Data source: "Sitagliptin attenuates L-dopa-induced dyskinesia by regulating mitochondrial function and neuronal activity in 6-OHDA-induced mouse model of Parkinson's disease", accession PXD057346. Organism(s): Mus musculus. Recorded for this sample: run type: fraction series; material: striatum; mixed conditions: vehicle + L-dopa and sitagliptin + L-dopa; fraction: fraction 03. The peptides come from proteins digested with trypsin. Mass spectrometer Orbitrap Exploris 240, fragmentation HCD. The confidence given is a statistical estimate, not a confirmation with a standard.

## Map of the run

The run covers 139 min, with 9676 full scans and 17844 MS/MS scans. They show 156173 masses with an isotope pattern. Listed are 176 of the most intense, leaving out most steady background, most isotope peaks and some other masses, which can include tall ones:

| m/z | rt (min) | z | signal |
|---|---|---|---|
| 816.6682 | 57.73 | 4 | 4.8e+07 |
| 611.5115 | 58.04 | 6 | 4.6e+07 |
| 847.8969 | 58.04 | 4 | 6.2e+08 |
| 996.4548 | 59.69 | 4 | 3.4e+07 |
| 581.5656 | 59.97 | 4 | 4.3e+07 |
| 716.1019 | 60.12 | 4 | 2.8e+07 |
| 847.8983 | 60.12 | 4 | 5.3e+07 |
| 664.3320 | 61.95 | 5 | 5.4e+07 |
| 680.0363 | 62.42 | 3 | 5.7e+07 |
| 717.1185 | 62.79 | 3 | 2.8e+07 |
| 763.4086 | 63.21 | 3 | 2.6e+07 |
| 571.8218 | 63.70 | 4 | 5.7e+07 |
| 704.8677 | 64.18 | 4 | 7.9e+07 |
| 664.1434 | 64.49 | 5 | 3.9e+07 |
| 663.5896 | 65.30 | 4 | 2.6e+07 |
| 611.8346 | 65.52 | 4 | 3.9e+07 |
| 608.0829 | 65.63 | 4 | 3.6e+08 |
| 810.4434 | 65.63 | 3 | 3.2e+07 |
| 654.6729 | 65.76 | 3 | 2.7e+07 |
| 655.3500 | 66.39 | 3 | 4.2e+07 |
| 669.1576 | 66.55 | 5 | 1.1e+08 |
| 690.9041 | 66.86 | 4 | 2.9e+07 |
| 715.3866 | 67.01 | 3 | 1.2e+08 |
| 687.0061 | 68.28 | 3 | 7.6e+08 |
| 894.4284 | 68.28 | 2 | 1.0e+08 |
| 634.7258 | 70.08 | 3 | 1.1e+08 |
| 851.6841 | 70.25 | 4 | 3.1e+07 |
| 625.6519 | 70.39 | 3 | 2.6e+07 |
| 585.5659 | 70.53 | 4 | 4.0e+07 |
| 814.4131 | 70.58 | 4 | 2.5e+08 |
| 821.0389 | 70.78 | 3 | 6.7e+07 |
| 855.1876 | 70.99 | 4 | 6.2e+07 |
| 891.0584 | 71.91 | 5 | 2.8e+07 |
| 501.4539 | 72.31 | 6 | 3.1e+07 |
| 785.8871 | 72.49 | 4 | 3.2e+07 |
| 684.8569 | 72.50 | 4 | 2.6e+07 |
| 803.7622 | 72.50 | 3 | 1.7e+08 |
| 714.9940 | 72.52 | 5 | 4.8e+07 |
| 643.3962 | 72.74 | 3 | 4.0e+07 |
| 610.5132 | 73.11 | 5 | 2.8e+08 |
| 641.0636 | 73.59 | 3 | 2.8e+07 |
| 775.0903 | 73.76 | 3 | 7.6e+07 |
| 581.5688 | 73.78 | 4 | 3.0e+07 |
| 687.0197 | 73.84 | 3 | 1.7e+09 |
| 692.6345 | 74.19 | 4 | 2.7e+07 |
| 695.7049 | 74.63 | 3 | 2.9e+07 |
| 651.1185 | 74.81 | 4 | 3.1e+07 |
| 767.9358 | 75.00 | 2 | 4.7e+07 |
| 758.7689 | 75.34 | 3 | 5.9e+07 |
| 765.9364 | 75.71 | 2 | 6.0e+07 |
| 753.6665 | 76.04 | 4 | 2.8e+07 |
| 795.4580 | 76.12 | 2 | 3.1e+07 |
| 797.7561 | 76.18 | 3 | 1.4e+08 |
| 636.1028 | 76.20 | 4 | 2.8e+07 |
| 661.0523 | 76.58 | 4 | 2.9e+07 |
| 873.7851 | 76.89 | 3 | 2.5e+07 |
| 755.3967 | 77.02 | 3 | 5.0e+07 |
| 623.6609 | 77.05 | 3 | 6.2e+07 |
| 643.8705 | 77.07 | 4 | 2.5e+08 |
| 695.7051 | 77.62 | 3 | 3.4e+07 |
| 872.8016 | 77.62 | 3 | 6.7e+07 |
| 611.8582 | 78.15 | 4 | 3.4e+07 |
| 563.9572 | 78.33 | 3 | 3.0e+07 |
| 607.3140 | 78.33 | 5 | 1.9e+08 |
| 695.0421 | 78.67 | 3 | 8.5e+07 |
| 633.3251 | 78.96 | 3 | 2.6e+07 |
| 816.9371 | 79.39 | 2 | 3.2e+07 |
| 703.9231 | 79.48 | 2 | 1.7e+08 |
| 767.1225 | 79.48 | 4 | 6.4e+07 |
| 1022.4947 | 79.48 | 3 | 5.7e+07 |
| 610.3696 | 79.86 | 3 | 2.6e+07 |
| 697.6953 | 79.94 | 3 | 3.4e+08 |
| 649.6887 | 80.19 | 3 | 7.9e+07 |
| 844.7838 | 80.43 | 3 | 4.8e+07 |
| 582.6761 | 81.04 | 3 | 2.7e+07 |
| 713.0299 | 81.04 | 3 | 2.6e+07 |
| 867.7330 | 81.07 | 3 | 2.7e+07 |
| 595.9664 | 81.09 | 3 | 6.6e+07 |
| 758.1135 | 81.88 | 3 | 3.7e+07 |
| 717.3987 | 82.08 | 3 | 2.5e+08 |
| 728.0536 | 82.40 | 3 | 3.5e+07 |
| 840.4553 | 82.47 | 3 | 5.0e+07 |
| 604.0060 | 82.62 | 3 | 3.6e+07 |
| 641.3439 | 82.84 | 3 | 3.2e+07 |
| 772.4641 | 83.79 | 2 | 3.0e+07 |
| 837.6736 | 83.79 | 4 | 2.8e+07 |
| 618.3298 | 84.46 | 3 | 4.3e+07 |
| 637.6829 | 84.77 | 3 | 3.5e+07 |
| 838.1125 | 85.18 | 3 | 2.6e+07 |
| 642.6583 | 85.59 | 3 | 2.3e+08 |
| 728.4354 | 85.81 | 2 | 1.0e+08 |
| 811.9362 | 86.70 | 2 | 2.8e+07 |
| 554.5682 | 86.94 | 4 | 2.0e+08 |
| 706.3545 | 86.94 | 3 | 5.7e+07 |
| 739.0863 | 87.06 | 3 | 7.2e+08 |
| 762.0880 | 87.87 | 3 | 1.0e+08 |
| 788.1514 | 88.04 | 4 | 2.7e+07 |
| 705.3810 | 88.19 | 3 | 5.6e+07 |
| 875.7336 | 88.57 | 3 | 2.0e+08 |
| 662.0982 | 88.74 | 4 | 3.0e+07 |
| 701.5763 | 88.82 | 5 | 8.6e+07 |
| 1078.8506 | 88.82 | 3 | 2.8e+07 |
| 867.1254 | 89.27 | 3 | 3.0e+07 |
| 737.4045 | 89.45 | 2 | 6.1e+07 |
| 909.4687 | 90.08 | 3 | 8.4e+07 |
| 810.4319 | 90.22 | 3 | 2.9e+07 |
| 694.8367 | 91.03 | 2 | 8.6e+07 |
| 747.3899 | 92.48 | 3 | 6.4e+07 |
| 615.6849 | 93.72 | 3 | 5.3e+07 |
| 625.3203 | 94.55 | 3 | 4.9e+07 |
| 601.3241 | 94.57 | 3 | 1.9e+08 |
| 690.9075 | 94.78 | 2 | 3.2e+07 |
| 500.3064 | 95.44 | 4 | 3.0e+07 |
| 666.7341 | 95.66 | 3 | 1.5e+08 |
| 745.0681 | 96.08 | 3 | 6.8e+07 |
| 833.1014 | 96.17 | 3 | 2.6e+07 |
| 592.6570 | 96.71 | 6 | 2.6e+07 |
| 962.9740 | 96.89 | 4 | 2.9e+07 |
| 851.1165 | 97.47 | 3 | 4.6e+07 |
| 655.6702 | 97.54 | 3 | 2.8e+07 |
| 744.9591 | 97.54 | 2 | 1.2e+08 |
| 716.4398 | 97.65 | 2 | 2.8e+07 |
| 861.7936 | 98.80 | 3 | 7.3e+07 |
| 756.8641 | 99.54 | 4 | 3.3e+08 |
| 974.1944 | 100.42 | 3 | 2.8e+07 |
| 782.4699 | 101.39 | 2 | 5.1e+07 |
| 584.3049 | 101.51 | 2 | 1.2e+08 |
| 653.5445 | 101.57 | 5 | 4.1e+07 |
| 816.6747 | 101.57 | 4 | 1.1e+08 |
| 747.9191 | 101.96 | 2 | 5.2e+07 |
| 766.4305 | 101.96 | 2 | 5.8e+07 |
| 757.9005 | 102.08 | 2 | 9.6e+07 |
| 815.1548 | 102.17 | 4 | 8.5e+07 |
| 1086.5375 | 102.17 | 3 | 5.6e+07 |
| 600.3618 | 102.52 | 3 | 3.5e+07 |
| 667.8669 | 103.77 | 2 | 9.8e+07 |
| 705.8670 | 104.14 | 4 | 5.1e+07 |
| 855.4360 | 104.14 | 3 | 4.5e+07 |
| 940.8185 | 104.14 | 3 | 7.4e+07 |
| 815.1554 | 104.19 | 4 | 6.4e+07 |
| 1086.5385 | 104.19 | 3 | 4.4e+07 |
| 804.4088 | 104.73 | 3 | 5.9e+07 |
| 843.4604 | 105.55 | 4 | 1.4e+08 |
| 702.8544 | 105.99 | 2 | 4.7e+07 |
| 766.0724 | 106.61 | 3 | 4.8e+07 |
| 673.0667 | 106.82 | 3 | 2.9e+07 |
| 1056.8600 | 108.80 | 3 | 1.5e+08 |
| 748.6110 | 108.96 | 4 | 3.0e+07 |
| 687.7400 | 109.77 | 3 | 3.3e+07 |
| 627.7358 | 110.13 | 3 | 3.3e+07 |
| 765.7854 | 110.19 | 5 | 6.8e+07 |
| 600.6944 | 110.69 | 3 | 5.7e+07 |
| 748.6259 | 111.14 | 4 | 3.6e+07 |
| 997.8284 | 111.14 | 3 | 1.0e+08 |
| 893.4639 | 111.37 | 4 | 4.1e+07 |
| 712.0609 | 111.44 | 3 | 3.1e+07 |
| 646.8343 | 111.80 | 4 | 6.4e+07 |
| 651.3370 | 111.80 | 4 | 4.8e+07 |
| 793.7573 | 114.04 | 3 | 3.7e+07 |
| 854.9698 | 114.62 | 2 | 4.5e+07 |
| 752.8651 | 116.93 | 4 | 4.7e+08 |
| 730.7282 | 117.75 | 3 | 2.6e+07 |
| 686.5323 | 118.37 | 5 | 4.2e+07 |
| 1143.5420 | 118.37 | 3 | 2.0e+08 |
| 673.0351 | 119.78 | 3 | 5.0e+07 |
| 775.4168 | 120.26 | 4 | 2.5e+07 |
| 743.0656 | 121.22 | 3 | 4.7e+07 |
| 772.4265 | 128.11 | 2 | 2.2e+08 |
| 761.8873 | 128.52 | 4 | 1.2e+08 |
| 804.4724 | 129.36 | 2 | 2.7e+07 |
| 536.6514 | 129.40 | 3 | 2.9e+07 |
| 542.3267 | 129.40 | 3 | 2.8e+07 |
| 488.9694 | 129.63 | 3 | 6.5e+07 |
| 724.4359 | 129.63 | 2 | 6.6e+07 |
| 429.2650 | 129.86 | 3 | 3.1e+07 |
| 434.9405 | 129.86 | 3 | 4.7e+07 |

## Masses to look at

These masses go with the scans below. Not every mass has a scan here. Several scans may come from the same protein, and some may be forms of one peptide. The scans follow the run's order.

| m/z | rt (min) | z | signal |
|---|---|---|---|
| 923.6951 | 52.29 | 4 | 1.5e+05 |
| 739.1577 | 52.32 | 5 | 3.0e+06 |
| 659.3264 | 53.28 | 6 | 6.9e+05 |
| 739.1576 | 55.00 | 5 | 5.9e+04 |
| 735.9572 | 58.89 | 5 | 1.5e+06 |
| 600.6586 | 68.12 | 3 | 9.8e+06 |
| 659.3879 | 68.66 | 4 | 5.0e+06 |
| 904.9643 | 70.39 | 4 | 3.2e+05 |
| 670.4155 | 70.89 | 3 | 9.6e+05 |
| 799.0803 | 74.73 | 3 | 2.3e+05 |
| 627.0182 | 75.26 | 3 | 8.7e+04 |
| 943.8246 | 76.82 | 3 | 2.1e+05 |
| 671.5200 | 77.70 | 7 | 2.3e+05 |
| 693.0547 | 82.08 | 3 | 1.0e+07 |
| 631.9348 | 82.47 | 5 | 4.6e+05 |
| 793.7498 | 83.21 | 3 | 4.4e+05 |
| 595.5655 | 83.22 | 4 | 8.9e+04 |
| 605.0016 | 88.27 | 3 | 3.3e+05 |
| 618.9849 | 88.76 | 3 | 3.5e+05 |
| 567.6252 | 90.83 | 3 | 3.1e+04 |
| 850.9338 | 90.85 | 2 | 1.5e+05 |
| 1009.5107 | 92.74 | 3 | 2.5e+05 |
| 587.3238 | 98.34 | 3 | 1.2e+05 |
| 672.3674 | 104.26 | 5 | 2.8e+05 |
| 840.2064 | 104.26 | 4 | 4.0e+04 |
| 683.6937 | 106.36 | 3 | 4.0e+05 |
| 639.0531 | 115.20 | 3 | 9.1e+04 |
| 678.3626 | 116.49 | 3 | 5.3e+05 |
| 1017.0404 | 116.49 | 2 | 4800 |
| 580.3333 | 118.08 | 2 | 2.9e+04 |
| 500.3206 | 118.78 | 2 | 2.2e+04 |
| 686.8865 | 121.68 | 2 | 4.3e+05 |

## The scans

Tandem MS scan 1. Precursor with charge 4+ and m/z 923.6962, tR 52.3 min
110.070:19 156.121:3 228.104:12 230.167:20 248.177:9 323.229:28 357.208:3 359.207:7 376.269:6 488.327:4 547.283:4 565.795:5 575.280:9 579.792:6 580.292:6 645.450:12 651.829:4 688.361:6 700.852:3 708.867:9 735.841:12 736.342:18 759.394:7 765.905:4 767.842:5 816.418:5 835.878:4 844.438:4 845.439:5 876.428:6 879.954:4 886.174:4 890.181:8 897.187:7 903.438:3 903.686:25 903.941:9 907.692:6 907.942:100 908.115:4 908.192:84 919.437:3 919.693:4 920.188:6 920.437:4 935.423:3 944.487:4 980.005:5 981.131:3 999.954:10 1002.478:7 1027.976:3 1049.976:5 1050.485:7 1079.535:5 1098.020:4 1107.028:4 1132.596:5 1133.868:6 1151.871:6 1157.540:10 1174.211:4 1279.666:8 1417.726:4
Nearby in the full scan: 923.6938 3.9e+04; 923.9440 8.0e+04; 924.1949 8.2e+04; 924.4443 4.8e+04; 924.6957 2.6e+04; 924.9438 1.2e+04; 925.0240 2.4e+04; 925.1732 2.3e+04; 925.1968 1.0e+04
Possible peptides:
- [TMT6plex]-ESELAGADRM[Oxidation]NDEAAQAGTLHFNEEDLRK[TMT6plex] (confidence 99%)
Source protein: Proenkephalin-B (Pdyn, O35852)
Labelled peaks:
323.23: y3++
230.17: cleaved tag
110.07: H immonium
645.45: y3
708.87: y9++
575.28: b3
1279.67: y8
359.21: b1
1002.48: b8
759.39: b5
580.29: b9++ iso1
688.36: b4
579.79: b9++
376.27: y1
907.69: p-CH4SO++++
1132.60: y7
816.42: b6
1079.54: y17++
767.84: b12++
919.69: p-NH3++++ iso1
879.95: y13++
844.44: y12++
547.28: a3
919.44: p-NH3++++

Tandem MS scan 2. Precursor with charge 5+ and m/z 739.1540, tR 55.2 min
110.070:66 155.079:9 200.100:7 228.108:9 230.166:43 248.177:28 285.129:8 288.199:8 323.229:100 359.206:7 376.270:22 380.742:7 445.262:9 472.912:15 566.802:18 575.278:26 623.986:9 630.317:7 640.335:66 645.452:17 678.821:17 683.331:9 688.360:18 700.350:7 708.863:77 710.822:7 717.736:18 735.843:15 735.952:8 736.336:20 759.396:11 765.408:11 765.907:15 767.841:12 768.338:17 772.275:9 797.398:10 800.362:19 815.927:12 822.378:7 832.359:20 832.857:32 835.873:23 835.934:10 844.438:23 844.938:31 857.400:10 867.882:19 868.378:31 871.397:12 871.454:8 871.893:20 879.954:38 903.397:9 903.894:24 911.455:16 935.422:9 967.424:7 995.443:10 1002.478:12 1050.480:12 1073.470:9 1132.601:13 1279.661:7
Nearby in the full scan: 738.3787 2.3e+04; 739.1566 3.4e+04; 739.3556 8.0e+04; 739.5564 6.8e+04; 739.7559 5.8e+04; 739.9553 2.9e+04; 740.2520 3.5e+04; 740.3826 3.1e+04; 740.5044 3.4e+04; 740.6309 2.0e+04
Same neutral mass as scan 1, at another charge, but 3 min later. Recurring here: scan 1's y1, y3, y3++, y7, y8, y9++, y12++ and y13++.
Possible peptides:
- [TMT6plex]-ESELAGADRM[Oxidation]NDEAAQAGTLHFNEEDLRK[TMT6plex] (confidence 99%)
Source protein: Proenkephalin-B (Pdyn, O35852)
Labelled peaks:
323.23: y3++
708.86: y9++
110.07: H immonium
640.34: y8++
230.17: cleaved tag
879.95: y13++
832.86: b13++ iso1
844.94: y12++ iso1
868.38: b14++ iso1
575.28: b3
844.44: y12++
376.27: y1
832.36: b13++
867.88: b14++
688.36: b4
566.80: y7++
645.45: y3
768.34: b12++ iso1
765.91: y10++ iso1
472.91: y9+++
1132.60: y7
815.93: y11++
767.84: b12++
1002.48: b8
765.41: y10++
759.40: b5
445.26: y5++
903.40: b15++
1073.47: b19-NH3++
285.13: int(HF)
700.35: y9-NH3++
967.42: b16++
380.74: y4++
1279.66: y8
359.21: b1
200.10: int(AQ)

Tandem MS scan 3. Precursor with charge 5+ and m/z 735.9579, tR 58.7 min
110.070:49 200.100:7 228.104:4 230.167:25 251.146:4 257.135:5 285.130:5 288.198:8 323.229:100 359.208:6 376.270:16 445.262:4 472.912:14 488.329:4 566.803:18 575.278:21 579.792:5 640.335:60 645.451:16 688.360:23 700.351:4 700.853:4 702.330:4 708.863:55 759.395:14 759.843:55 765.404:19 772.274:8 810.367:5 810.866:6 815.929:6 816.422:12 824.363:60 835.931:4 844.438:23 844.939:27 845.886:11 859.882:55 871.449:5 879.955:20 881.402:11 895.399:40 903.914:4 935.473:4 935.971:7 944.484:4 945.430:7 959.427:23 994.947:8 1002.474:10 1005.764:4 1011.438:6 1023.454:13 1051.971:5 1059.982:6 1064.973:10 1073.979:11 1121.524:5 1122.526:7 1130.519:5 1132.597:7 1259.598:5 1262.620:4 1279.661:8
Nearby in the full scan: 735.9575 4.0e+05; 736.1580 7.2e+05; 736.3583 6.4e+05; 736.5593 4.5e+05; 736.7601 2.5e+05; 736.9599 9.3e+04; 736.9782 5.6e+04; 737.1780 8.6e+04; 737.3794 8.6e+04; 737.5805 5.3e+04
Compared with scan 2, this peptide measures about 15.98 Da lighter. Shared peaks include scan 2's y8, y8++, y9++, y9+++, y10++, y11++, y12++ and y13++. Shifted by that mass, divided by the ion's charge: scan 2's b12++ to 759.84, b13++ to 824.36, b14++ to 859.88, b15++ to 895.40, b16++ to 959.43.
Possible peptides:
- [TMT6plex]-ESELAGADRMNDEAAQAGTLHFNEEDLRK[TMT6plex] (confidence 99%)
Source protein: Proenkephalin-B (Pdyn, O35852)
Labelled peaks:
323.23: y3++
824.36: b13++
640.34: y8++
759.84: b12++
859.88: b14++
708.86: y9++
110.07: H immonium
895.40: b15++
844.94: y12++ iso1
230.17: cleaved tag
959.43: b16++
844.44: y12++
688.36: b4
575.28: b3
879.96: y13++
765.40: y10++
566.80: y7++
376.27: y1
645.45: y3
759.40: b5
472.91: y9+++
1023.45: b18++
816.42: b6
1073.98: b19++
1002.47: b8
1064.97: b19-H2O++
1279.66: y8
994.95: b17++
1132.60: y7
200.10: int(AQ)
935.97: y14-NH3++ iso1
359.21: b1
815.93: y11++
1259.60: y20++
285.13: int(HF)
257.14: int(HF-CO)
871.45: y13-NH3++
579.79: b9++
1121.52: b20-H2O++
1130.52: b20++
835.93: y12-NH3++
935.47: y14-NH3++
702.33: b11++
251.15: int(LH)
700.85: y9-NH3++ iso1
700.35: y9-NH3++
445.26: y5++

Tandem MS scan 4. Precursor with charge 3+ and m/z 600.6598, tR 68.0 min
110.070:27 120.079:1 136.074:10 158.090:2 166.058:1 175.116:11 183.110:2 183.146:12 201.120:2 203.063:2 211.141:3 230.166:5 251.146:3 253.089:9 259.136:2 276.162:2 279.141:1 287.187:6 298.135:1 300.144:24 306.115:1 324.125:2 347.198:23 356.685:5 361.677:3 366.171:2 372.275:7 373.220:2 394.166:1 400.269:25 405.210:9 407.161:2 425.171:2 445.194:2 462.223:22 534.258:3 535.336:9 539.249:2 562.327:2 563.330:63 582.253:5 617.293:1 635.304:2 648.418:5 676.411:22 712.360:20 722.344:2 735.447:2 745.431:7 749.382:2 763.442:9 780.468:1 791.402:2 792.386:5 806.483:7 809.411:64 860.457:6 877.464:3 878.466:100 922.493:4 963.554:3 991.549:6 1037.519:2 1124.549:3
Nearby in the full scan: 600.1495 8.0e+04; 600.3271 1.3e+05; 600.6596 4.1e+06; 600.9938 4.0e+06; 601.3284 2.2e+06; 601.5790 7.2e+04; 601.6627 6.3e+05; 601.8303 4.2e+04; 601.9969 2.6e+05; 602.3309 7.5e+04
Possible peptides:
- [TMT6plex]-GLYLSDIPLHDATR (confidence 99%)
Source protein: Guanylate cyclase soluble subunit beta-1 (Gucy1b1, O54865)
Labelled peaks:
878.47: b6
809.41: y7
563.33: b3
110.07: H immonium
400.27: b2
300.14: y5++
347.20: y3
676.41: b4
462.22: y4
712.36: y6
183.15: int(IP-CO)
175.12: y1
136.07: Y immonium
405.21: y7++
535.34: a3
763.44: b5
253.09: int(HD)
372.28: a2
745.43: b5-H2O
287.19: b1
860.46: b6-H2O
991.55: b7
792.39: y7-NH3
230.17: cleaved tag
582.25: y5-NH3
356.69: y6++
648.42: a4
922.49: y8
251.15: int(LH)
1124.55: y10
534.26: int(PLHDA)
963.55: a7
211.14: int(IP)
324.13: int(HDA)
259.14: y2-NH3
791.40: y7-H2O
203.06: int(SD)
201.12: int(LS)
445.19: y4-NH3
276.16: y2
1037.52: y9
183.11: int(LS-H2O)
158.09: y1-NH3
425.17: int(HDAT)
735.45: a5
635.30: int(PLHDAT)
366.17: int(LHD)

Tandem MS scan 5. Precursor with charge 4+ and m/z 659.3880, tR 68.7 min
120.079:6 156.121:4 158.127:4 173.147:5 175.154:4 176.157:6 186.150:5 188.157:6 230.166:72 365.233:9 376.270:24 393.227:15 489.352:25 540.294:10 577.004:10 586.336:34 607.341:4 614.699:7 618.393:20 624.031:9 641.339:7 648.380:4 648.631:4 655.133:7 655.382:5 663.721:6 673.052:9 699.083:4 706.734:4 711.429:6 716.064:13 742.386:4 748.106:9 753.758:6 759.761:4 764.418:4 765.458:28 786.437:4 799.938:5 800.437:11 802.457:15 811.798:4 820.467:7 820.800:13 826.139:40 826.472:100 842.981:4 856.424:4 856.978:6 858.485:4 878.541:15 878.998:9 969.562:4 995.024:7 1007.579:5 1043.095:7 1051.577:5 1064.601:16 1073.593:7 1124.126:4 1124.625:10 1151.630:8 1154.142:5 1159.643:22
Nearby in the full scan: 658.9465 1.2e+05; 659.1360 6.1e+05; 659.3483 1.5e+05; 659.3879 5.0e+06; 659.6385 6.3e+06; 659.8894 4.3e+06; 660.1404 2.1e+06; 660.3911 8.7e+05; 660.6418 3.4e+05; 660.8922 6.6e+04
Possible peptides:
- [TMT6plex]-YFTTNK[TMT6plex]K[TMT6plex]GEIFELK[TMT6plex] (confidence 99%)
Source protein: AP-2 complex subunit beta (Ap2b1, Q9DBG3)
Labelled peaks:
230.17: cleaved tag
586.34: b9+++
765.46: y4
489.35: y2
376.27: y1
618.39: y3
1064.60: y7
393.23: b1
878.54: y5
716.06: b12+++
540.29: b2
748.11: y13+++
879.00: b9++
673.05: b11+++
365.23: a1
624.03: b10+++
1073.59: b12++
641.34: b3
655.13: p-NH3++++
753.76: b13+++
120.08: F immonium
711.43: y8++
1007.58: y6
655.38: p-NH3++++ iso1
699.08: y12+++
856.42: b5
607.34: b6++
742.39: b4

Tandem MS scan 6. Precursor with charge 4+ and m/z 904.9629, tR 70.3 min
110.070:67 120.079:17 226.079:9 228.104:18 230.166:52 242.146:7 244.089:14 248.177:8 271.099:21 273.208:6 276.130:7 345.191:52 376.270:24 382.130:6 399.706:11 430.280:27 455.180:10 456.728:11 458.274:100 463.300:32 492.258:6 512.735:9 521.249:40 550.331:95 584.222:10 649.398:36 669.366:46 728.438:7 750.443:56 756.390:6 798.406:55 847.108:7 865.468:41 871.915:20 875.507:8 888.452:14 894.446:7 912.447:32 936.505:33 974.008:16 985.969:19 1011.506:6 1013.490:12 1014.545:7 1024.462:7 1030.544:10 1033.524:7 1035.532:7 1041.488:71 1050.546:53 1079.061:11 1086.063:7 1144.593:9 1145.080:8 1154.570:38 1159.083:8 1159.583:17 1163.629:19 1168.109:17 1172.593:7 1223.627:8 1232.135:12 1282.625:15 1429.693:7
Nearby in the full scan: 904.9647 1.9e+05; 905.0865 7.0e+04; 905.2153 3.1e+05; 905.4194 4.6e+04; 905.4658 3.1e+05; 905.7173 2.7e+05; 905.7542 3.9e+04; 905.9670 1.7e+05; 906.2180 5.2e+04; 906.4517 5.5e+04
Possible peptides:
- [TMT6plex]-DIPNENELQFQIK[TMT6plex]EC[Carbamidomethyl]HLNADTVSSK[TMT6plex] (confidence 99%)
Source protein: AP-2 complex subunit beta (Ap2b1, Q9DBG3)
Labelled peaks:
458.27: b2
550.33: y3
1041.49: b7
110.07: H immonium
750.44: y5
798.41: b5
1050.55: y8
230.17: cleaved tag
345.19: b1
669.37: b4
865.47: y6
1154.57: b8
649.40: y4
936.51: y7
912.45: b6
463.30: y2
430.28: a2
376.27: y1
1163.63: y9
1168.11: y16++
120.08: F immonium
1159.58: b15++ iso1
974.01: y13++
1282.63: b9
244.09: int(NE)
1232.14: y17++
1013.49: a7
1079.06: b14++
455.18: int(PNEN)
1030.54: y14++
584.22: int(PNENE)
226.08: int(NE-H2O)
1159.08: b15++
1223.63: y17-NH3++
894.45: b18+++
1014.55: b13++
276.13: int(QF)
1033.52: y8-NH3
1429.69: b10
242.15: int(LQ)
1086.06: y15-NH3++
728.44: int(QIK[TMT6plex]E)
1024.46: b7-NH3

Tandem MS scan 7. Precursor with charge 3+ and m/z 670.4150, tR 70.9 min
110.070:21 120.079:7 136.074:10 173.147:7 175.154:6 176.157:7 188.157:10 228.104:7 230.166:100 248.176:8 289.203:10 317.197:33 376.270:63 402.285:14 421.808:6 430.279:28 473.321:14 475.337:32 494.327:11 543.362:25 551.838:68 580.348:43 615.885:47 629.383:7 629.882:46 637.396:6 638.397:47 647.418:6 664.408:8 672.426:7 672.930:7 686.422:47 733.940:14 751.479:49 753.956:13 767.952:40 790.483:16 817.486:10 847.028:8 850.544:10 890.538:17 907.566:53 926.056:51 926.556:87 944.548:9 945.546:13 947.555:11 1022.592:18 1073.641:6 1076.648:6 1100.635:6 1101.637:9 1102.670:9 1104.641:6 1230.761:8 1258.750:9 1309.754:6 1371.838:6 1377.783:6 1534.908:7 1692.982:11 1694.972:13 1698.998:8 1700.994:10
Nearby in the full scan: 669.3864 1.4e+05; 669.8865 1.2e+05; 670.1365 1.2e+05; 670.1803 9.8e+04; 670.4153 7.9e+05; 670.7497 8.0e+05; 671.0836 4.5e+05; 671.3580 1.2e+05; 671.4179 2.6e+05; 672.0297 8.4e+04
Possible peptides:
- [TMT6plex]-SILSK[TMT6plex]DGVLYVK[TMT6plex] (confidence 99%)
Source protein: Anaphase-promoting complex subunit 1 (Anapc1, P53995)
Labelled peaks:
230.17: cleaved tag
551.84: b6++
376.27: y1
907.57: y6
751.48: y4
686.42: b9++
638.40: y3
629.88: b8++
580.35: b7++
767.95: b10++
317.20: b1
475.34: y2
430.28: b2
543.36: b3
1022.59: y7
890.54: y6-NH3
790.48: y10++
733.94: y9++
402.29: a2
494.33: b5++
136.07: Y immonium
817.49: b11++
289.20: a1
850.54: y5
1258.75: b8
1102.67: b6
664.41: p-H2O+++
1230.76: a8
847.03: y11++
1534.91: b10
1371.84: b9

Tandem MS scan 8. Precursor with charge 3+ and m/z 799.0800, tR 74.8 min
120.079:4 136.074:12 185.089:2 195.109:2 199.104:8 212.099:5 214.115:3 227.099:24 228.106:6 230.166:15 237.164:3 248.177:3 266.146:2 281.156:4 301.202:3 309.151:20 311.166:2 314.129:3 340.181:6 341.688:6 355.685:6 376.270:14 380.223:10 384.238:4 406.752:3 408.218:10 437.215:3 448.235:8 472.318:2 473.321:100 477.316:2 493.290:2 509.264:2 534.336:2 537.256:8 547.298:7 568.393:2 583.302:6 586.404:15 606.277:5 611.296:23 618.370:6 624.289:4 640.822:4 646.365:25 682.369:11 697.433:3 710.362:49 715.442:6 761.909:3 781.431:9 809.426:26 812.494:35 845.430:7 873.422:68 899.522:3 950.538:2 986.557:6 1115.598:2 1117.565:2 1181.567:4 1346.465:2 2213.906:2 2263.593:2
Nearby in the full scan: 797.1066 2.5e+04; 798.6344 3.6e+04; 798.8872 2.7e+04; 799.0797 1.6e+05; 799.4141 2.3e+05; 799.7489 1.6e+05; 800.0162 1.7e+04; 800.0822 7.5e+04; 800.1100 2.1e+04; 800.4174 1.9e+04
Possible peptides:
- [TMT6plex]-AM[Oxidation]YVYPPNVESSPELPK[TMT6plex] (confidence 99%)
Source protein: Phosphatidylinositol 4,5-bisphosphate 3-kinase catalytic subunit alpha isoform (Pik3ca, P42337)
Labelled peaks:
473.32: y2
873.42: b5
710.36: b4
812.49: y5
809.43: b5-CH4SO
646.37: b4-CH4SO
227.10: int(PE)
611.30: b3
309.15: int(PPN)
586.40: y3
230.17: cleaved tag
376.27: y1
136.07: Y immonium
682.37: a4
408.22: int(PPNV)
537.26: int(PPNVE)
199.10: int(PE-CO)
448.24: b2
547.30: b3-CH4SO
845.43: a5
986.56: y7
340.18: int(PEL)
715.44: y4
583.30: a3
212.10: int(PN)
624.29: int(PPNVES)
1181.57: b8
384.24: b2-CH4SO
406.75: y5++
314.13: int(SPE)
697.43: y4-H2O
761.91: y12++
214.12: int(NV)
237.16: y2++
301.20: b1
899.52: y6
195.11: int(PP)
311.17: int(PNV)
1115.60: y8
185.09: int(SP)
568.39: y3-H2O
1117.57: b8-CH4SO

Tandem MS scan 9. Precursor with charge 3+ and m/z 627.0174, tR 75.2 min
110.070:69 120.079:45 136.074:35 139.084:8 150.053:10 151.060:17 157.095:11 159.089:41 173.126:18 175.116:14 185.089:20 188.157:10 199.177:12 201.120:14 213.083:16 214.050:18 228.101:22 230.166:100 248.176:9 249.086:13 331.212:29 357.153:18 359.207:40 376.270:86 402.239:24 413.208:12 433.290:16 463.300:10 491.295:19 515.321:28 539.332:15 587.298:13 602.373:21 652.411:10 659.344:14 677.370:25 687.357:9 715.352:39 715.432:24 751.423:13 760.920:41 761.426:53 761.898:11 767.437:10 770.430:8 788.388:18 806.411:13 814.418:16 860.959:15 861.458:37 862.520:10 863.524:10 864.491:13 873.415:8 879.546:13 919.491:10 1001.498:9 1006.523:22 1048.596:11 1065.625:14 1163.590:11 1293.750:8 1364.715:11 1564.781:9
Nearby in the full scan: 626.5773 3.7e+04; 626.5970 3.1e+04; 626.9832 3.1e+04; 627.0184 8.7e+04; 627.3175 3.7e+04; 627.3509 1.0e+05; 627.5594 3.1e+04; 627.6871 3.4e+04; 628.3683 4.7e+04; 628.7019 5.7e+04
Possible peptides:
- [TMT6plex]-EPMQVWFLSRK[TMT6plex] (confidence 98%)
Source protein: Guanylate cyclase soluble subunit beta-1 (Gucy1b1, O54865)
Labelled peaks:
230.17: cleaved tag
376.27: y1
761.43: y10++ iso1
120.08: F immonium
760.92: y10++
159.09: W immonium
359.21: b1
715.35: b4
331.21: a1
602.37: y3-NH3
357.15: int(PMQ)
814.42: b5
1065.63: y6
587.30: b3
879.55: y5
1048.60: y6-NH3
863.52: y5-NH3 iso1
862.52: y5-NH3
687.36: a4

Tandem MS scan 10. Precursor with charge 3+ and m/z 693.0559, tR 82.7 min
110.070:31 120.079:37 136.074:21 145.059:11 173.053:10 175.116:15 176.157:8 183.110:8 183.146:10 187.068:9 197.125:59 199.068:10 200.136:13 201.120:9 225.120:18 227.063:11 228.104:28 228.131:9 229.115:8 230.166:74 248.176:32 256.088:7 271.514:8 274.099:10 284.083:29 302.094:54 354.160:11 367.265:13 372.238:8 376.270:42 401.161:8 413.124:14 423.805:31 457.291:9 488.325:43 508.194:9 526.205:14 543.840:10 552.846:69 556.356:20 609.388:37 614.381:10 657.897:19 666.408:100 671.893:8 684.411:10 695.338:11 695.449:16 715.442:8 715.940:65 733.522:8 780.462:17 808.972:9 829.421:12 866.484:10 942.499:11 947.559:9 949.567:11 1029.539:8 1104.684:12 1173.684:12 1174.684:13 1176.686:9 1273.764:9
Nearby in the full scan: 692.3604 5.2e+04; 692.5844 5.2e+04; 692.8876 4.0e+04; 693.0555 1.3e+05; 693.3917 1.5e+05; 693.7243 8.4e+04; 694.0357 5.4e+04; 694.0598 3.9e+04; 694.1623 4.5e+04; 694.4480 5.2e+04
Possible peptides:
- [TMT6plex]-HFESLEEELK[TMT6plex]K[TMT6plex] at M+1 (confidence 90%)
Source protein: Leucine zipper protein 1 (Luzp1, Q8R4U7)
Labelled peaks:
230.17: cleaved tag
552.85: y5++
488.33: y4++
376.27: y1
120.08: F immonium
423.81: y3++
110.07: H immonium
367.27: y2++
1104.68: y5
543.84: y5-H2O++
733.52: y2

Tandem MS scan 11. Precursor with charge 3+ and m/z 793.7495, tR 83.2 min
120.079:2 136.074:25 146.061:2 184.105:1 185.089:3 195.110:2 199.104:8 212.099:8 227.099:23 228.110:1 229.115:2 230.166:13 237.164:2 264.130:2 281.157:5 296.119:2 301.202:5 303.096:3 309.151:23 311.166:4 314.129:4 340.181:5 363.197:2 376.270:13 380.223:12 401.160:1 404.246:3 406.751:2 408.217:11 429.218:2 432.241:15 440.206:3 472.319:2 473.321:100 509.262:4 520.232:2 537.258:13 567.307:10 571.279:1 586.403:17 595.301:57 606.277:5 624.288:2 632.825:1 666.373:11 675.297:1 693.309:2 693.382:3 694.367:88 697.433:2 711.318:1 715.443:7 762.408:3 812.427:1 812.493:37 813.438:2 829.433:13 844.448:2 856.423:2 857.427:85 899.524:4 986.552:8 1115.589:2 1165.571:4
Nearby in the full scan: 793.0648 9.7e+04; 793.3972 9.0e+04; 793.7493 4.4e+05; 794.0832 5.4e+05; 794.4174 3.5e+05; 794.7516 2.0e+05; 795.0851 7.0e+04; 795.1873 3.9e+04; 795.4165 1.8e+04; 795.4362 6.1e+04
Relative to scan 8, the neutral mass is about 15.99 Da lighter. The peaks in common include that scan's y2++, y3, y4, y5, y5++, y6, y7 and y8. Shifted by that mass: scan 8's b2 to 432.24, b3 to 595.30, b4 to 694.37, b5 to 857.43, b8 to 1165.57.
Possible peptides:
- [TMT6plex]-AMYVYPPNVESSPELPK[TMT6plex] (confidence 99%)
Source protein: Phosphatidylinositol 4,5-bisphosphate 3-kinase catalytic subunit alpha isoform (Pik3ca, P42337)
Labelled peaks:
473.32: y2
694.37: b4
857.43: b5
595.30: b3
812.49: y5
136.07: Y immonium
227.10: int(PE)
309.15: int(PPN)
586.40: y3
432.24: b2
230.17: cleaved tag
376.27: y1
537.26: int(PPNVE)
829.43: a5
408.22: int(PPNV)
666.37: a4
567.31: a3
212.10: int(PN)
199.10: int(PE-CO)
986.55: y7
715.44: y4
340.18: int(PEL)
301.20: b1
311.17: int(PNV)
314.13: int(SPE)
1165.57: b8
899.52: y6
440.21: int(PNVE)
404.25: a2
185.09: int(SP)
1115.59: y8
195.11: int(PP)
296.12: int(SPE-H2O)
697.43: y4-H2O
624.29: int(PPNVES)
237.16: y2++
229.12: int(VE)
406.75: y5++
401.16: int(ESSP)
184.11: int(PN-CO)

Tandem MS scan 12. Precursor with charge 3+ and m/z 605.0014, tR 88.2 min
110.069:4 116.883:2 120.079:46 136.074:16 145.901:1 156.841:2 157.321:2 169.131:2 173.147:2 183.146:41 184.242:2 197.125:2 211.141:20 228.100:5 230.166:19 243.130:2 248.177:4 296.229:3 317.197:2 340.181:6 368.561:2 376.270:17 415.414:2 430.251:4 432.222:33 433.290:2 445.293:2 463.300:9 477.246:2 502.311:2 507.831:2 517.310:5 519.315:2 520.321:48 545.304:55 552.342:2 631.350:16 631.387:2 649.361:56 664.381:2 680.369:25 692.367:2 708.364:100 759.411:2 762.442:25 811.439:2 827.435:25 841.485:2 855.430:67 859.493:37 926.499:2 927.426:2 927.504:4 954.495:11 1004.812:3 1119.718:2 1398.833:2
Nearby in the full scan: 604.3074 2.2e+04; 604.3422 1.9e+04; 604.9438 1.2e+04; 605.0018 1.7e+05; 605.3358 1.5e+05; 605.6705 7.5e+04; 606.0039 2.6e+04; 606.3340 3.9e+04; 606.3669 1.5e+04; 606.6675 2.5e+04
Possible peptides:
- [TMT6plex]-SDLYFVPLEGSK[TMT6plex] (confidence 99%)
Source protein: Atrophin-1 (Atn1, O35126)
Labelled peaks:
708.36: b4
855.43: b5
649.36: y4
545.30: b3
520.32: y3
120.08: F immonium
183.15: int(PL-CO)
859.49: y6
432.22: b2
680.37: a4
827.44: a5
762.44: y5
211.14: int(PL)
230.17: cleaved tag
376.27: y1
631.35: y4-H2O
136.07: Y immonium
954.50: b6
463.30: y2
340.18: int(PLE)
517.31: a3
430.25: y6++
502.31: y3-H2O
243.13: int(LE)
926.50: a6
841.49: y6-H2O
197.13: int(VP)
317.20: b1
445.29: y2-H2O
169.13: int(VP-CO)

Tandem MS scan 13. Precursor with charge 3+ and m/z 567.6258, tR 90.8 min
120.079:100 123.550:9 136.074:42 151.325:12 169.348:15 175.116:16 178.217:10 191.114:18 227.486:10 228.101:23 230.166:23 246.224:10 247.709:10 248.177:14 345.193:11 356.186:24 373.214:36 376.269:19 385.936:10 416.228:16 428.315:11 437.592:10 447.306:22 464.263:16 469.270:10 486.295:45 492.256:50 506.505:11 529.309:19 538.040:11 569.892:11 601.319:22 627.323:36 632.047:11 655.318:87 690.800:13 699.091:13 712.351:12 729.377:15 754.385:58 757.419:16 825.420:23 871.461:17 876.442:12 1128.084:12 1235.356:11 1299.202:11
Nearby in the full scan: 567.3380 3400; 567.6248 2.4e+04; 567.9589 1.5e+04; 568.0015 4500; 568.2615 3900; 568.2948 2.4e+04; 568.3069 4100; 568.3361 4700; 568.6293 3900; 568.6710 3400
Possible peptides:
- [TMT6plex]-DFYVAFQDLPTR (confidence 99%)
Source protein: DNA replication licensing factor MCM6 (Mcm6, P97311)
Labelled peaks:
120.08: F immonium
655.32: b3
754.39: b4
492.26: b2
486.30: y4
136.07: Y immonium
627.32: a3
373.21: y3
356.19: y3-NH3
230.17: cleaved tag
825.42: b5
601.32: y5
175.12: y1
464.26: a2
729.38: y6
876.44: y7
712.35: y6-NH3
345.19: b1
469.27: y4-NH3

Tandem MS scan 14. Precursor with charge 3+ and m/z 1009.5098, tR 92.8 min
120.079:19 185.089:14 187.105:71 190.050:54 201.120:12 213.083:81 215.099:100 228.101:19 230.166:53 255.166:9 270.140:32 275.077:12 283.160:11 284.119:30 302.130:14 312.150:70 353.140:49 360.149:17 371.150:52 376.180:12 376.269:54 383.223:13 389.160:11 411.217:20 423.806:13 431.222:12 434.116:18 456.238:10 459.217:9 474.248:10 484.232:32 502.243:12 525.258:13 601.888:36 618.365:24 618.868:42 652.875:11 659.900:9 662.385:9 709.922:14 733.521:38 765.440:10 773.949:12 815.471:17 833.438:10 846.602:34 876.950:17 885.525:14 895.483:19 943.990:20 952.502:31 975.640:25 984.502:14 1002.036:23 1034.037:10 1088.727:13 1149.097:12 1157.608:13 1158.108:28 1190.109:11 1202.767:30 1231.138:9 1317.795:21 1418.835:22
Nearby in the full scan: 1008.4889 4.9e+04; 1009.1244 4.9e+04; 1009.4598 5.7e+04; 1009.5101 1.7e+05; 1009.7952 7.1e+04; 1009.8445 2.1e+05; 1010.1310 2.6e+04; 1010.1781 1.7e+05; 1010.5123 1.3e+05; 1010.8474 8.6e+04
Possible peptides:
- DVSSLFPDVVNC[Carbamidomethyl]M[Oxidation]QTDNLELK[TMT6plex]K[TMT6plex] (confidence 99%)
Source protein: AP-2 complex subunit beta (Ap2b1, Q9DBG3)
Labelled peaks:
215.10: b2
213.08: int(PD)
187.11: a2
312.15: int(PDV)
376.27: y1
230.17: cleaved tag
371.15: b4-H2O
733.52: y2
601.89: y6++
846.60: y3
484.23: b5-H2O
952.50: y12-CH4SO++
1202.77: y6
284.12: b3-H2O
975.64: y4
1002.04: y13-CH4SO++
1418.84: y8
1317.80: y7
411.22: int(PDVV)
120.08: F immonium
360.15: int(FPD)
709.92: y8++
984.50: y12++
185.09: int(PD-CO)
302.13: b3
423.81: y3++
525.26: int(PDVVN)
1088.73: y5
502.24: b5
773.95: y9++
275.08: int(NC[Carbamidomethyl])
201.12: int(SL)
389.16: b4
765.44: y9-NH3++
1034.04: y13++
474.25: a5
459.22: int(FPDV)

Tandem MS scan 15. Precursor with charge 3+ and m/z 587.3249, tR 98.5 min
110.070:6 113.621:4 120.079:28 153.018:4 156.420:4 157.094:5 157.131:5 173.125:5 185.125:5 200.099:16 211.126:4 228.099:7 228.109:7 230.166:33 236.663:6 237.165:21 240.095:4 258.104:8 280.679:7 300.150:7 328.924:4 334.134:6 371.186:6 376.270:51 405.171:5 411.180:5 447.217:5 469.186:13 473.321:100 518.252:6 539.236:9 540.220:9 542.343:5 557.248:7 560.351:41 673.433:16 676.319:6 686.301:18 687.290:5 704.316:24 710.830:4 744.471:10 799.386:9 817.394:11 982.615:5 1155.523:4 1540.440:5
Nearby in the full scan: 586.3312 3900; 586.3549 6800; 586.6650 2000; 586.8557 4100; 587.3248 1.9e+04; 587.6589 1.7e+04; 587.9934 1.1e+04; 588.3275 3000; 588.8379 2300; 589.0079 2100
Possible peptides:
- QELDAFLAQALSPK[TMT6plex] (confidence 99%)
Source protein: Constitutive coactivator of PPAR-gamma-like protein 1 (FAM120A, Q6A0A9)
Labelled peaks:
473.32: y2
376.27: y1
560.35: y3
230.17: cleaved tag
120.08: F immonium
704.32: b6
237.17: y2++
686.30: b6-H2O
200.10: int(AQ)
673.43: y4
469.19: b4-NH3
817.39: b7
744.47: y5
539.24: b5-H2O
540.22: b5-NH3
799.39: b7-H2O
258.10: b2
557.25: b5
300.15: int(LDA)
280.68: y3++
676.32: a6
371.19: b3
334.13: int(DAF)
542.34: y3-H2O
157.13: int(LA-CO)
185.13: int(LA)
687.29: b6-NH3
447.22: int(LDAF)
240.10: b2-H2O

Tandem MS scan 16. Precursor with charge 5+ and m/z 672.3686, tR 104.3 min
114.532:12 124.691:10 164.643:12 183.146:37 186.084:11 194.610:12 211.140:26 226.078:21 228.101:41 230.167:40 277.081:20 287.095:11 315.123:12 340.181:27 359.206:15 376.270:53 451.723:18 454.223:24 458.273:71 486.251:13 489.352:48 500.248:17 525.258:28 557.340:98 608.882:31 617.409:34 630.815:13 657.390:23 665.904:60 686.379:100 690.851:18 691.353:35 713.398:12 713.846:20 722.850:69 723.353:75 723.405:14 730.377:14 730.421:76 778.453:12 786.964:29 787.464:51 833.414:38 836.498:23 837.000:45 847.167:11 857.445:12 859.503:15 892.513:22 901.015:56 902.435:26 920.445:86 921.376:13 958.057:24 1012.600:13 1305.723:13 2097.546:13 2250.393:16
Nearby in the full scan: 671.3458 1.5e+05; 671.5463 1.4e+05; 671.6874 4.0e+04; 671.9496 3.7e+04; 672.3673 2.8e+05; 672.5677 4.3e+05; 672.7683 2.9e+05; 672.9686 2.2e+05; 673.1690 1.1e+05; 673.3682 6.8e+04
Possible peptides:
- [TMT6plex]-EVVEM[Oxidation]SPLENAIEVLENK[TMT6plex]NQQLK[TMT6plex] (confidence 99%)
Source protein: Dedicator of cytokinesis protein 4 (Dock4, P59764)
Labelled peaks:
686.38: b4
557.34: b3
920.45: b6
730.42: y8++
458.27: b2
665.90: y7++
901.02: y11++
376.27: y1
787.46: y9++ iso1
489.35: y2
837.00: y10++ iso1
230.17: cleaved tag
833.41: b5
183.15: int(PL-CO)
617.41: y3
608.88: y6++
786.96: y9++
525.26: int(PLENA)
340.18: int(PLE)
902.44: b6-H2O
211.14: int(PL)
454.22: int(PLEN)
836.50: y10++
657.39: y7-NH3++
892.51: y11-NH3++
277.08: int(EM[Oxidation])
859.50: y5
359.21: b1
778.45: y9-NH3++
315.12: int(ENA)
186.08: int(NA)

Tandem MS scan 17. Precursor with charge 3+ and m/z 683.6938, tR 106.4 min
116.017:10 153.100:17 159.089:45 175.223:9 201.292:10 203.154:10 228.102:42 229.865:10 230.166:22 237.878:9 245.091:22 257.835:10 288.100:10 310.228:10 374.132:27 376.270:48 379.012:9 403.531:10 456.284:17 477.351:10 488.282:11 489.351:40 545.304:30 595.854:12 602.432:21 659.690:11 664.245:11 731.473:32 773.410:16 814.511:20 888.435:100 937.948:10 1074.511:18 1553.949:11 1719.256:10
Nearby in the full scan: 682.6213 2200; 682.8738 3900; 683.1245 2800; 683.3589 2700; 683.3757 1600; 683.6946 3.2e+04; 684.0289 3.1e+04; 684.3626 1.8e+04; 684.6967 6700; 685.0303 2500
Possible peptides:
- [TMT6plex]-SLDLDDWPM[Oxidation]ELIK[TMT6plex] (confidence 99%)
Source protein: Arf-GAP with GTPase, ANK repeat and PH domain-containing protein 1 (Agap1, Q8BXK8)
Labelled peaks:
888.44: b6
376.27: y1
159.09: W immonium
489.35: y2
731.47: y4
545.30: b3
374.13: int(PM[Oxidation]E)
245.09: int(PM[Oxidation])
230.17: cleaved tag
602.43: y3
814.51: y5-CH4SO
1074.51: b7
456.28: y6-CH4SO++
773.41: b5
488.28: y6++

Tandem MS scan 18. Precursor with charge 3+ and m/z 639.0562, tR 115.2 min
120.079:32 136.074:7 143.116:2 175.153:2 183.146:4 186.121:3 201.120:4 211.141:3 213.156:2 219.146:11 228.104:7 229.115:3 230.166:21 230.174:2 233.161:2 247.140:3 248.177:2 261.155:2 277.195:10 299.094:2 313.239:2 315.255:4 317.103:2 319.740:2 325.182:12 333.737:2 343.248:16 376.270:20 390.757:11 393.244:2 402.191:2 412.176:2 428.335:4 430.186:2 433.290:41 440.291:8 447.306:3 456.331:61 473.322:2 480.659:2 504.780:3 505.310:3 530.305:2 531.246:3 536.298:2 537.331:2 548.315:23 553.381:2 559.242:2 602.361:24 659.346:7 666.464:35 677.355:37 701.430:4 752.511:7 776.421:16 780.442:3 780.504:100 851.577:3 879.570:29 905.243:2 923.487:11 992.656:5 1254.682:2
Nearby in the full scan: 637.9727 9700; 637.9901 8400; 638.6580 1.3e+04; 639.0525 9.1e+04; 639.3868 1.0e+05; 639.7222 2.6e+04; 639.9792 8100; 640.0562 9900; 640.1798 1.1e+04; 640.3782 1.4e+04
Possible peptides:
- [TMT6plex]-LIPLNVLFVEDGK[TMT6plex] (confidence 90%)
Source protein: AP-2 complex subunit beta (Ap2b1, Q9DBG3)
Labelled peaks:
780.50: b5
456.33: b2
433.29: y2
677.36: y4
666.46: b4
120.08: F immonium
879.57: b6
548.32: y3
230.17: cleaved tag
376.27: y1
776.42: y5
343.25: b1
325.18: int(PLN)
923.49: y6
219.15: int(FV-CO)
659.35: y4-H2O
752.51: a5
992.66: b7
428.34: a2
183.15: int(IP-CO)
201.12: int(VE-CO)
315.26: a1
851.58: a6
211.14: int(IP)
247.14: int(FV)
229.12: int(VE)
233.16: int(LF-CO)
261.16: int(LF)
537.33: int(PLNVL)
213.16: int(VL)
553.38: b3
530.31: y3-H2O

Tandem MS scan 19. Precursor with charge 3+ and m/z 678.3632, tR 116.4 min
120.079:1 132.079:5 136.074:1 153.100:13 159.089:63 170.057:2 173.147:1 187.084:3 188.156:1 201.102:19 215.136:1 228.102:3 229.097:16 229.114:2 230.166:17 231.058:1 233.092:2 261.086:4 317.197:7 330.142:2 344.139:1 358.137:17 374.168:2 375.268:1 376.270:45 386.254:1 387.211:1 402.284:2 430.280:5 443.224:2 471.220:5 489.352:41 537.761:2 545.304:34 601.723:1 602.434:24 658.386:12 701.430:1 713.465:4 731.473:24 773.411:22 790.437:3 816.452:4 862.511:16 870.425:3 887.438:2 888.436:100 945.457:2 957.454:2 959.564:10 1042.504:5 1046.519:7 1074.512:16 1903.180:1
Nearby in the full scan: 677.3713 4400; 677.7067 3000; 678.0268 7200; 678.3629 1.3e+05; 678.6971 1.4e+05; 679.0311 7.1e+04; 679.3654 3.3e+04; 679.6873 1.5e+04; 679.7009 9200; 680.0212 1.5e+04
Against scan 17, this peptide measures about 15.99 Da lighter. Shared peaks include that scan's b3, b5, b6, b7, y1, y2, y3 and y4.
Possible peptides:
- [TMT6plex]-SLDLDDWPMELIK[TMT6plex] (confidence 99%)
Source protein: Arf-GAP with GTPase, ANK repeat and PH domain-containing protein 1 (Agap1, Q8BXK8)
Labelled peaks:
888.44: b6
159.09: W immonium
376.27: y1
489.35: y2
545.30: b3
602.43: y3
731.47: y4
773.41: b5
201.10: int(PM-CO)
230.17: cleaved tag
358.14: int(PME)
862.51: y5
229.10: int(PM)
1074.51: b7
658.39: b4
959.56: y6
1046.52: a7
317.20: b1
430.28: b2
471.22: int(PMEL)
261.09: int(ME)
713.47: y4-H2O
870.43: b6-H2O
229.11: int(LD)
374.17: int(MEL)
233.09: int(ME-CO)
402.28: a2
344.14: int(DLD)
231.06: int(DD)

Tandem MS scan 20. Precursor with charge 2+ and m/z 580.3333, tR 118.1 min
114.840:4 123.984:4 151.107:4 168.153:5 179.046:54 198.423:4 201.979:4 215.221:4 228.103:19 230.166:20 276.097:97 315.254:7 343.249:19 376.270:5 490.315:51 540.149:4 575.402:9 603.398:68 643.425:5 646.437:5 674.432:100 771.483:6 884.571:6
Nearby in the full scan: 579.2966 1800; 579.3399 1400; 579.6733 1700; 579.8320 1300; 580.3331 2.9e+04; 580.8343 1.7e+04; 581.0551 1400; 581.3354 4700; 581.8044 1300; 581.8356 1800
Possible peptides:
- [TMT6plex]-LFLAPLPC[Carbamidomethyl] (confidence 99%)
Source protein: Arf-GAP with GTPase, ANK repeat and PH domain-containing protein 1 (Agap1, Q8BXK8)
Labelled peaks:
674.43: b4
276.10: y2
603.40: b3
179.05: y1
490.32: b2
230.17: cleaved tag
343.25: b1
575.40: a3
315.25: a1
884.57: b6
771.48: b5
646.44: a4

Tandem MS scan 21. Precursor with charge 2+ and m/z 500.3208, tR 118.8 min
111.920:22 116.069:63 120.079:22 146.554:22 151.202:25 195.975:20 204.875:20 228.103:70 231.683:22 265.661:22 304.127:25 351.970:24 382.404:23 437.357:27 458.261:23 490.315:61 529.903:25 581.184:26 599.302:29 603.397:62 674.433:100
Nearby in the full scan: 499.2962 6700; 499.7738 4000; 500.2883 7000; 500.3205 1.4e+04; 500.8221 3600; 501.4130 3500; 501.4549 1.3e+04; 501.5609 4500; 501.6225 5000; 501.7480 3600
Compared with scan 20, the neutral mass is about 160.02 Da lighter. Recurring here: that scan's b2, b3 and b4. Moved by the same mass: that scan's y2 to 116.07 (y1 here).
Possible peptides:
- [TMT6plex]-LFLAPLP (confidence 95%)
Source protein: Arf-GAP with GTPase, ANK repeat and PH domain-containing protein 1 (Agap1, Q8BXK8) (or a close relative)
Labelled peaks:
674.43: b4
116.07: y1
603.40: b3
490.32: b2
120.08: F immonium

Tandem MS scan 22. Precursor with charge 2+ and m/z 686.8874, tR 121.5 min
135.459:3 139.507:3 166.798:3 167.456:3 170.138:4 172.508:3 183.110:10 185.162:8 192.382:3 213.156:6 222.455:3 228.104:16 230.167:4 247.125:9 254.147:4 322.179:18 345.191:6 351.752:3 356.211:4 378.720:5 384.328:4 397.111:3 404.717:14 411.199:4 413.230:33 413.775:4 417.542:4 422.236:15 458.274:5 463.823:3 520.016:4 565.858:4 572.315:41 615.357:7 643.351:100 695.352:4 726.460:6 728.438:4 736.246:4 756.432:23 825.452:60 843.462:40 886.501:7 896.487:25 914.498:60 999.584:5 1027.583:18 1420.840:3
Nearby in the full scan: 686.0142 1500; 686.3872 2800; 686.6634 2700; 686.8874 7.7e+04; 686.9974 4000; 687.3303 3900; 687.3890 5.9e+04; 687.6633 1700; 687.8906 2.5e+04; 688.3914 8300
Possible peptides:
- [TMT6plex]-DLNALSALVLD (confidence 99%)
Source protein: NEDD4-binding protein 1 (N4bp1, Q6A037)
Labelled peaks:
643.35: b4
914.50: b7
825.45: b6-H2O
572.32: b3
843.46: b6
896.49: b7-H2O
756.43: b5
1027.58: b8
247.13: y2
185.16: int(LV-CO)
886.50: a7
615.36: a4
345.19: b1
213.16: int(LV)
458.27: b2
999.58: a8
728.44: a5
230.17: cleaved tag

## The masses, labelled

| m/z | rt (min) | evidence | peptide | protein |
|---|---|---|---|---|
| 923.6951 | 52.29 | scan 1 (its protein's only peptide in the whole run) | [TMT6plex]-ESELAGADRM[Oxidation]NDEAAQAGTLHFNEEDLRK[TMT6plex] | Pdyn (rests on one peptide) |
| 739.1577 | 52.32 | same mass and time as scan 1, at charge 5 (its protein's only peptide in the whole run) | [TMT6plex]-ESELAGADRM[Oxidation]NDEAAQAGTLHFNEEDLRK[TMT6plex] | Pdyn (rests on one peptide) |
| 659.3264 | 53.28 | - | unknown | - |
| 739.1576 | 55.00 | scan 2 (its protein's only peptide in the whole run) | [TMT6plex]-ESELAGADRM[Oxidation]NDEAAQAGTLHFNEEDLRK[TMT6plex] | Pdyn (rests on one peptide) |
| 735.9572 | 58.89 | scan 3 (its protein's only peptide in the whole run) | [TMT6plex]-ESELAGADRMNDEAAQAGTLHFNEEDLRK[TMT6plex] | Pdyn (rests on one peptide) |
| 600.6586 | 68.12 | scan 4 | [TMT6plex]-GLYLSDIPLHDATR | Gucy1b1 |
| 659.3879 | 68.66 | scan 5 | [TMT6plex]-YFTTNK[TMT6plex]K[TMT6plex]GEIFELK[TMT6plex] | Ap2b1 |
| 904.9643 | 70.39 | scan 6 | [TMT6plex]-DIPNENELQFQIK[TMT6plex]EC[Carbamidomethyl]HLNADTVSSK[TMT6plex] | Ap2b1 |
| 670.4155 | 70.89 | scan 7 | [TMT6plex]-SILSK[TMT6plex]DGVLYVK[TMT6plex] | Anapc1 |
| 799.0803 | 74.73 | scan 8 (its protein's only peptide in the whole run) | [TMT6plex]-AM[Oxidation]YVYPPNVESSPELPK[TMT6plex] | Pik3ca (rests on one peptide) |
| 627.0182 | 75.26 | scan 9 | [TMT6plex]-EPMQVWFLSRK[TMT6plex] | Gucy1b1 |
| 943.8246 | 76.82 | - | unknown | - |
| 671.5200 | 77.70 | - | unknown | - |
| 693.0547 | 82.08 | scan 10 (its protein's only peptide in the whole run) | [TMT6plex]-HFESLEEELK[TMT6plex]K[TMT6plex] at M+1 | Luzp1 (rests on one peptide) |
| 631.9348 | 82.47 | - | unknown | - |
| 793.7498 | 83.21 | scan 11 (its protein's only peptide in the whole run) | [TMT6plex]-AMYVYPPNVESSPELPK[TMT6plex] | Pik3ca (rests on one peptide) |
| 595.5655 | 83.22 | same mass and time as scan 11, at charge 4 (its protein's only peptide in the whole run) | [TMT6plex]-AMYVYPPNVESSPELPK[TMT6plex] | Pik3ca (rests on one peptide) |
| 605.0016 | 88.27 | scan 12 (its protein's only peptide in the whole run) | [TMT6plex]-SDLYFVPLEGSK[TMT6plex] | Atn1 (rests on one peptide) |
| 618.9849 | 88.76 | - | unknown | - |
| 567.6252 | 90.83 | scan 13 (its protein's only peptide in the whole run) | [TMT6plex]-DFYVAFQDLPTR | Mcm6 (rests on one peptide) |
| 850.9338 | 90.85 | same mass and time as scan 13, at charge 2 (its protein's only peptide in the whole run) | [TMT6plex]-DFYVAFQDLPTR | Mcm6 (rests on one peptide) |
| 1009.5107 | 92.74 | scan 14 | DVSSLFPDVVNC[Carbamidomethyl]M[Oxidation]QTDNLELK[TMT6plex]K[TMT6plex] | Ap2b1 |
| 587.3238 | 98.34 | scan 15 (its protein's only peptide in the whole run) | QELDAFLAQALSPK[TMT6plex] | FAM120A (rests on one peptide) |
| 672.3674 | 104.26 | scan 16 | [TMT6plex]-EVVEM[Oxidation]SPLENAIEVLENK[TMT6plex]NQQLK[TMT6plex] | Dock4 |
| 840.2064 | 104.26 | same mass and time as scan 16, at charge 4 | [TMT6plex]-EVVEM[Oxidation]SPLENAIEVLENK[TMT6plex]NQQLK[TMT6plex] | Dock4 |
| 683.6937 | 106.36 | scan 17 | [TMT6plex]-SLDLDDWPM[Oxidation]ELIK[TMT6plex] | Agap1 |
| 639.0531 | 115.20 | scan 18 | [TMT6plex]-LIPLNVLFVEDGK[TMT6plex] | Ap2b1 |
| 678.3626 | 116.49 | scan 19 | [TMT6plex]-SLDLDDWPMELIK[TMT6plex] | Agap1 |
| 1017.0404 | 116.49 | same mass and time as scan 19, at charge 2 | [TMT6plex]-SLDLDDWPMELIK[TMT6plex] | Agap1 |
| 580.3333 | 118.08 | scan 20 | [TMT6plex]-LFLAPLPC[Carbamidomethyl] | Agap1 |
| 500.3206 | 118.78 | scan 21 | [TMT6plex]-LFLAPLP | Agap1 (or a close relative) |
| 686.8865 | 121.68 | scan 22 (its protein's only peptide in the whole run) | [TMT6plex]-DLNALSALVLD | N4bp1 (rests on one peptide) |

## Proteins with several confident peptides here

- Scans 4 and 9: 2 peptides of Guanylate cyclase soluble subunit beta-1 (Gucy1b1, O54865). These scans cover residues 337-350 and 597-607 of its 620 residues.
- Scans 5, 6, 14 and 18: 4 peptides of AP-2 complex subunit beta (Ap2b1, Q9DBG3). These scans cover residues 6-19, 46-67, 819-831 and 843-867 of its 937 residues.
- Scans 17, 19, 20 and 21: 3 peptides of Arf-GAP with GTPase, ANK repeat and PH domain-containing protein 1 (Agap1, Q8BXK8). These scans cover residues 663-675 and 720-727 of its 857 residues. 1 of the peptides could also come from a close relative.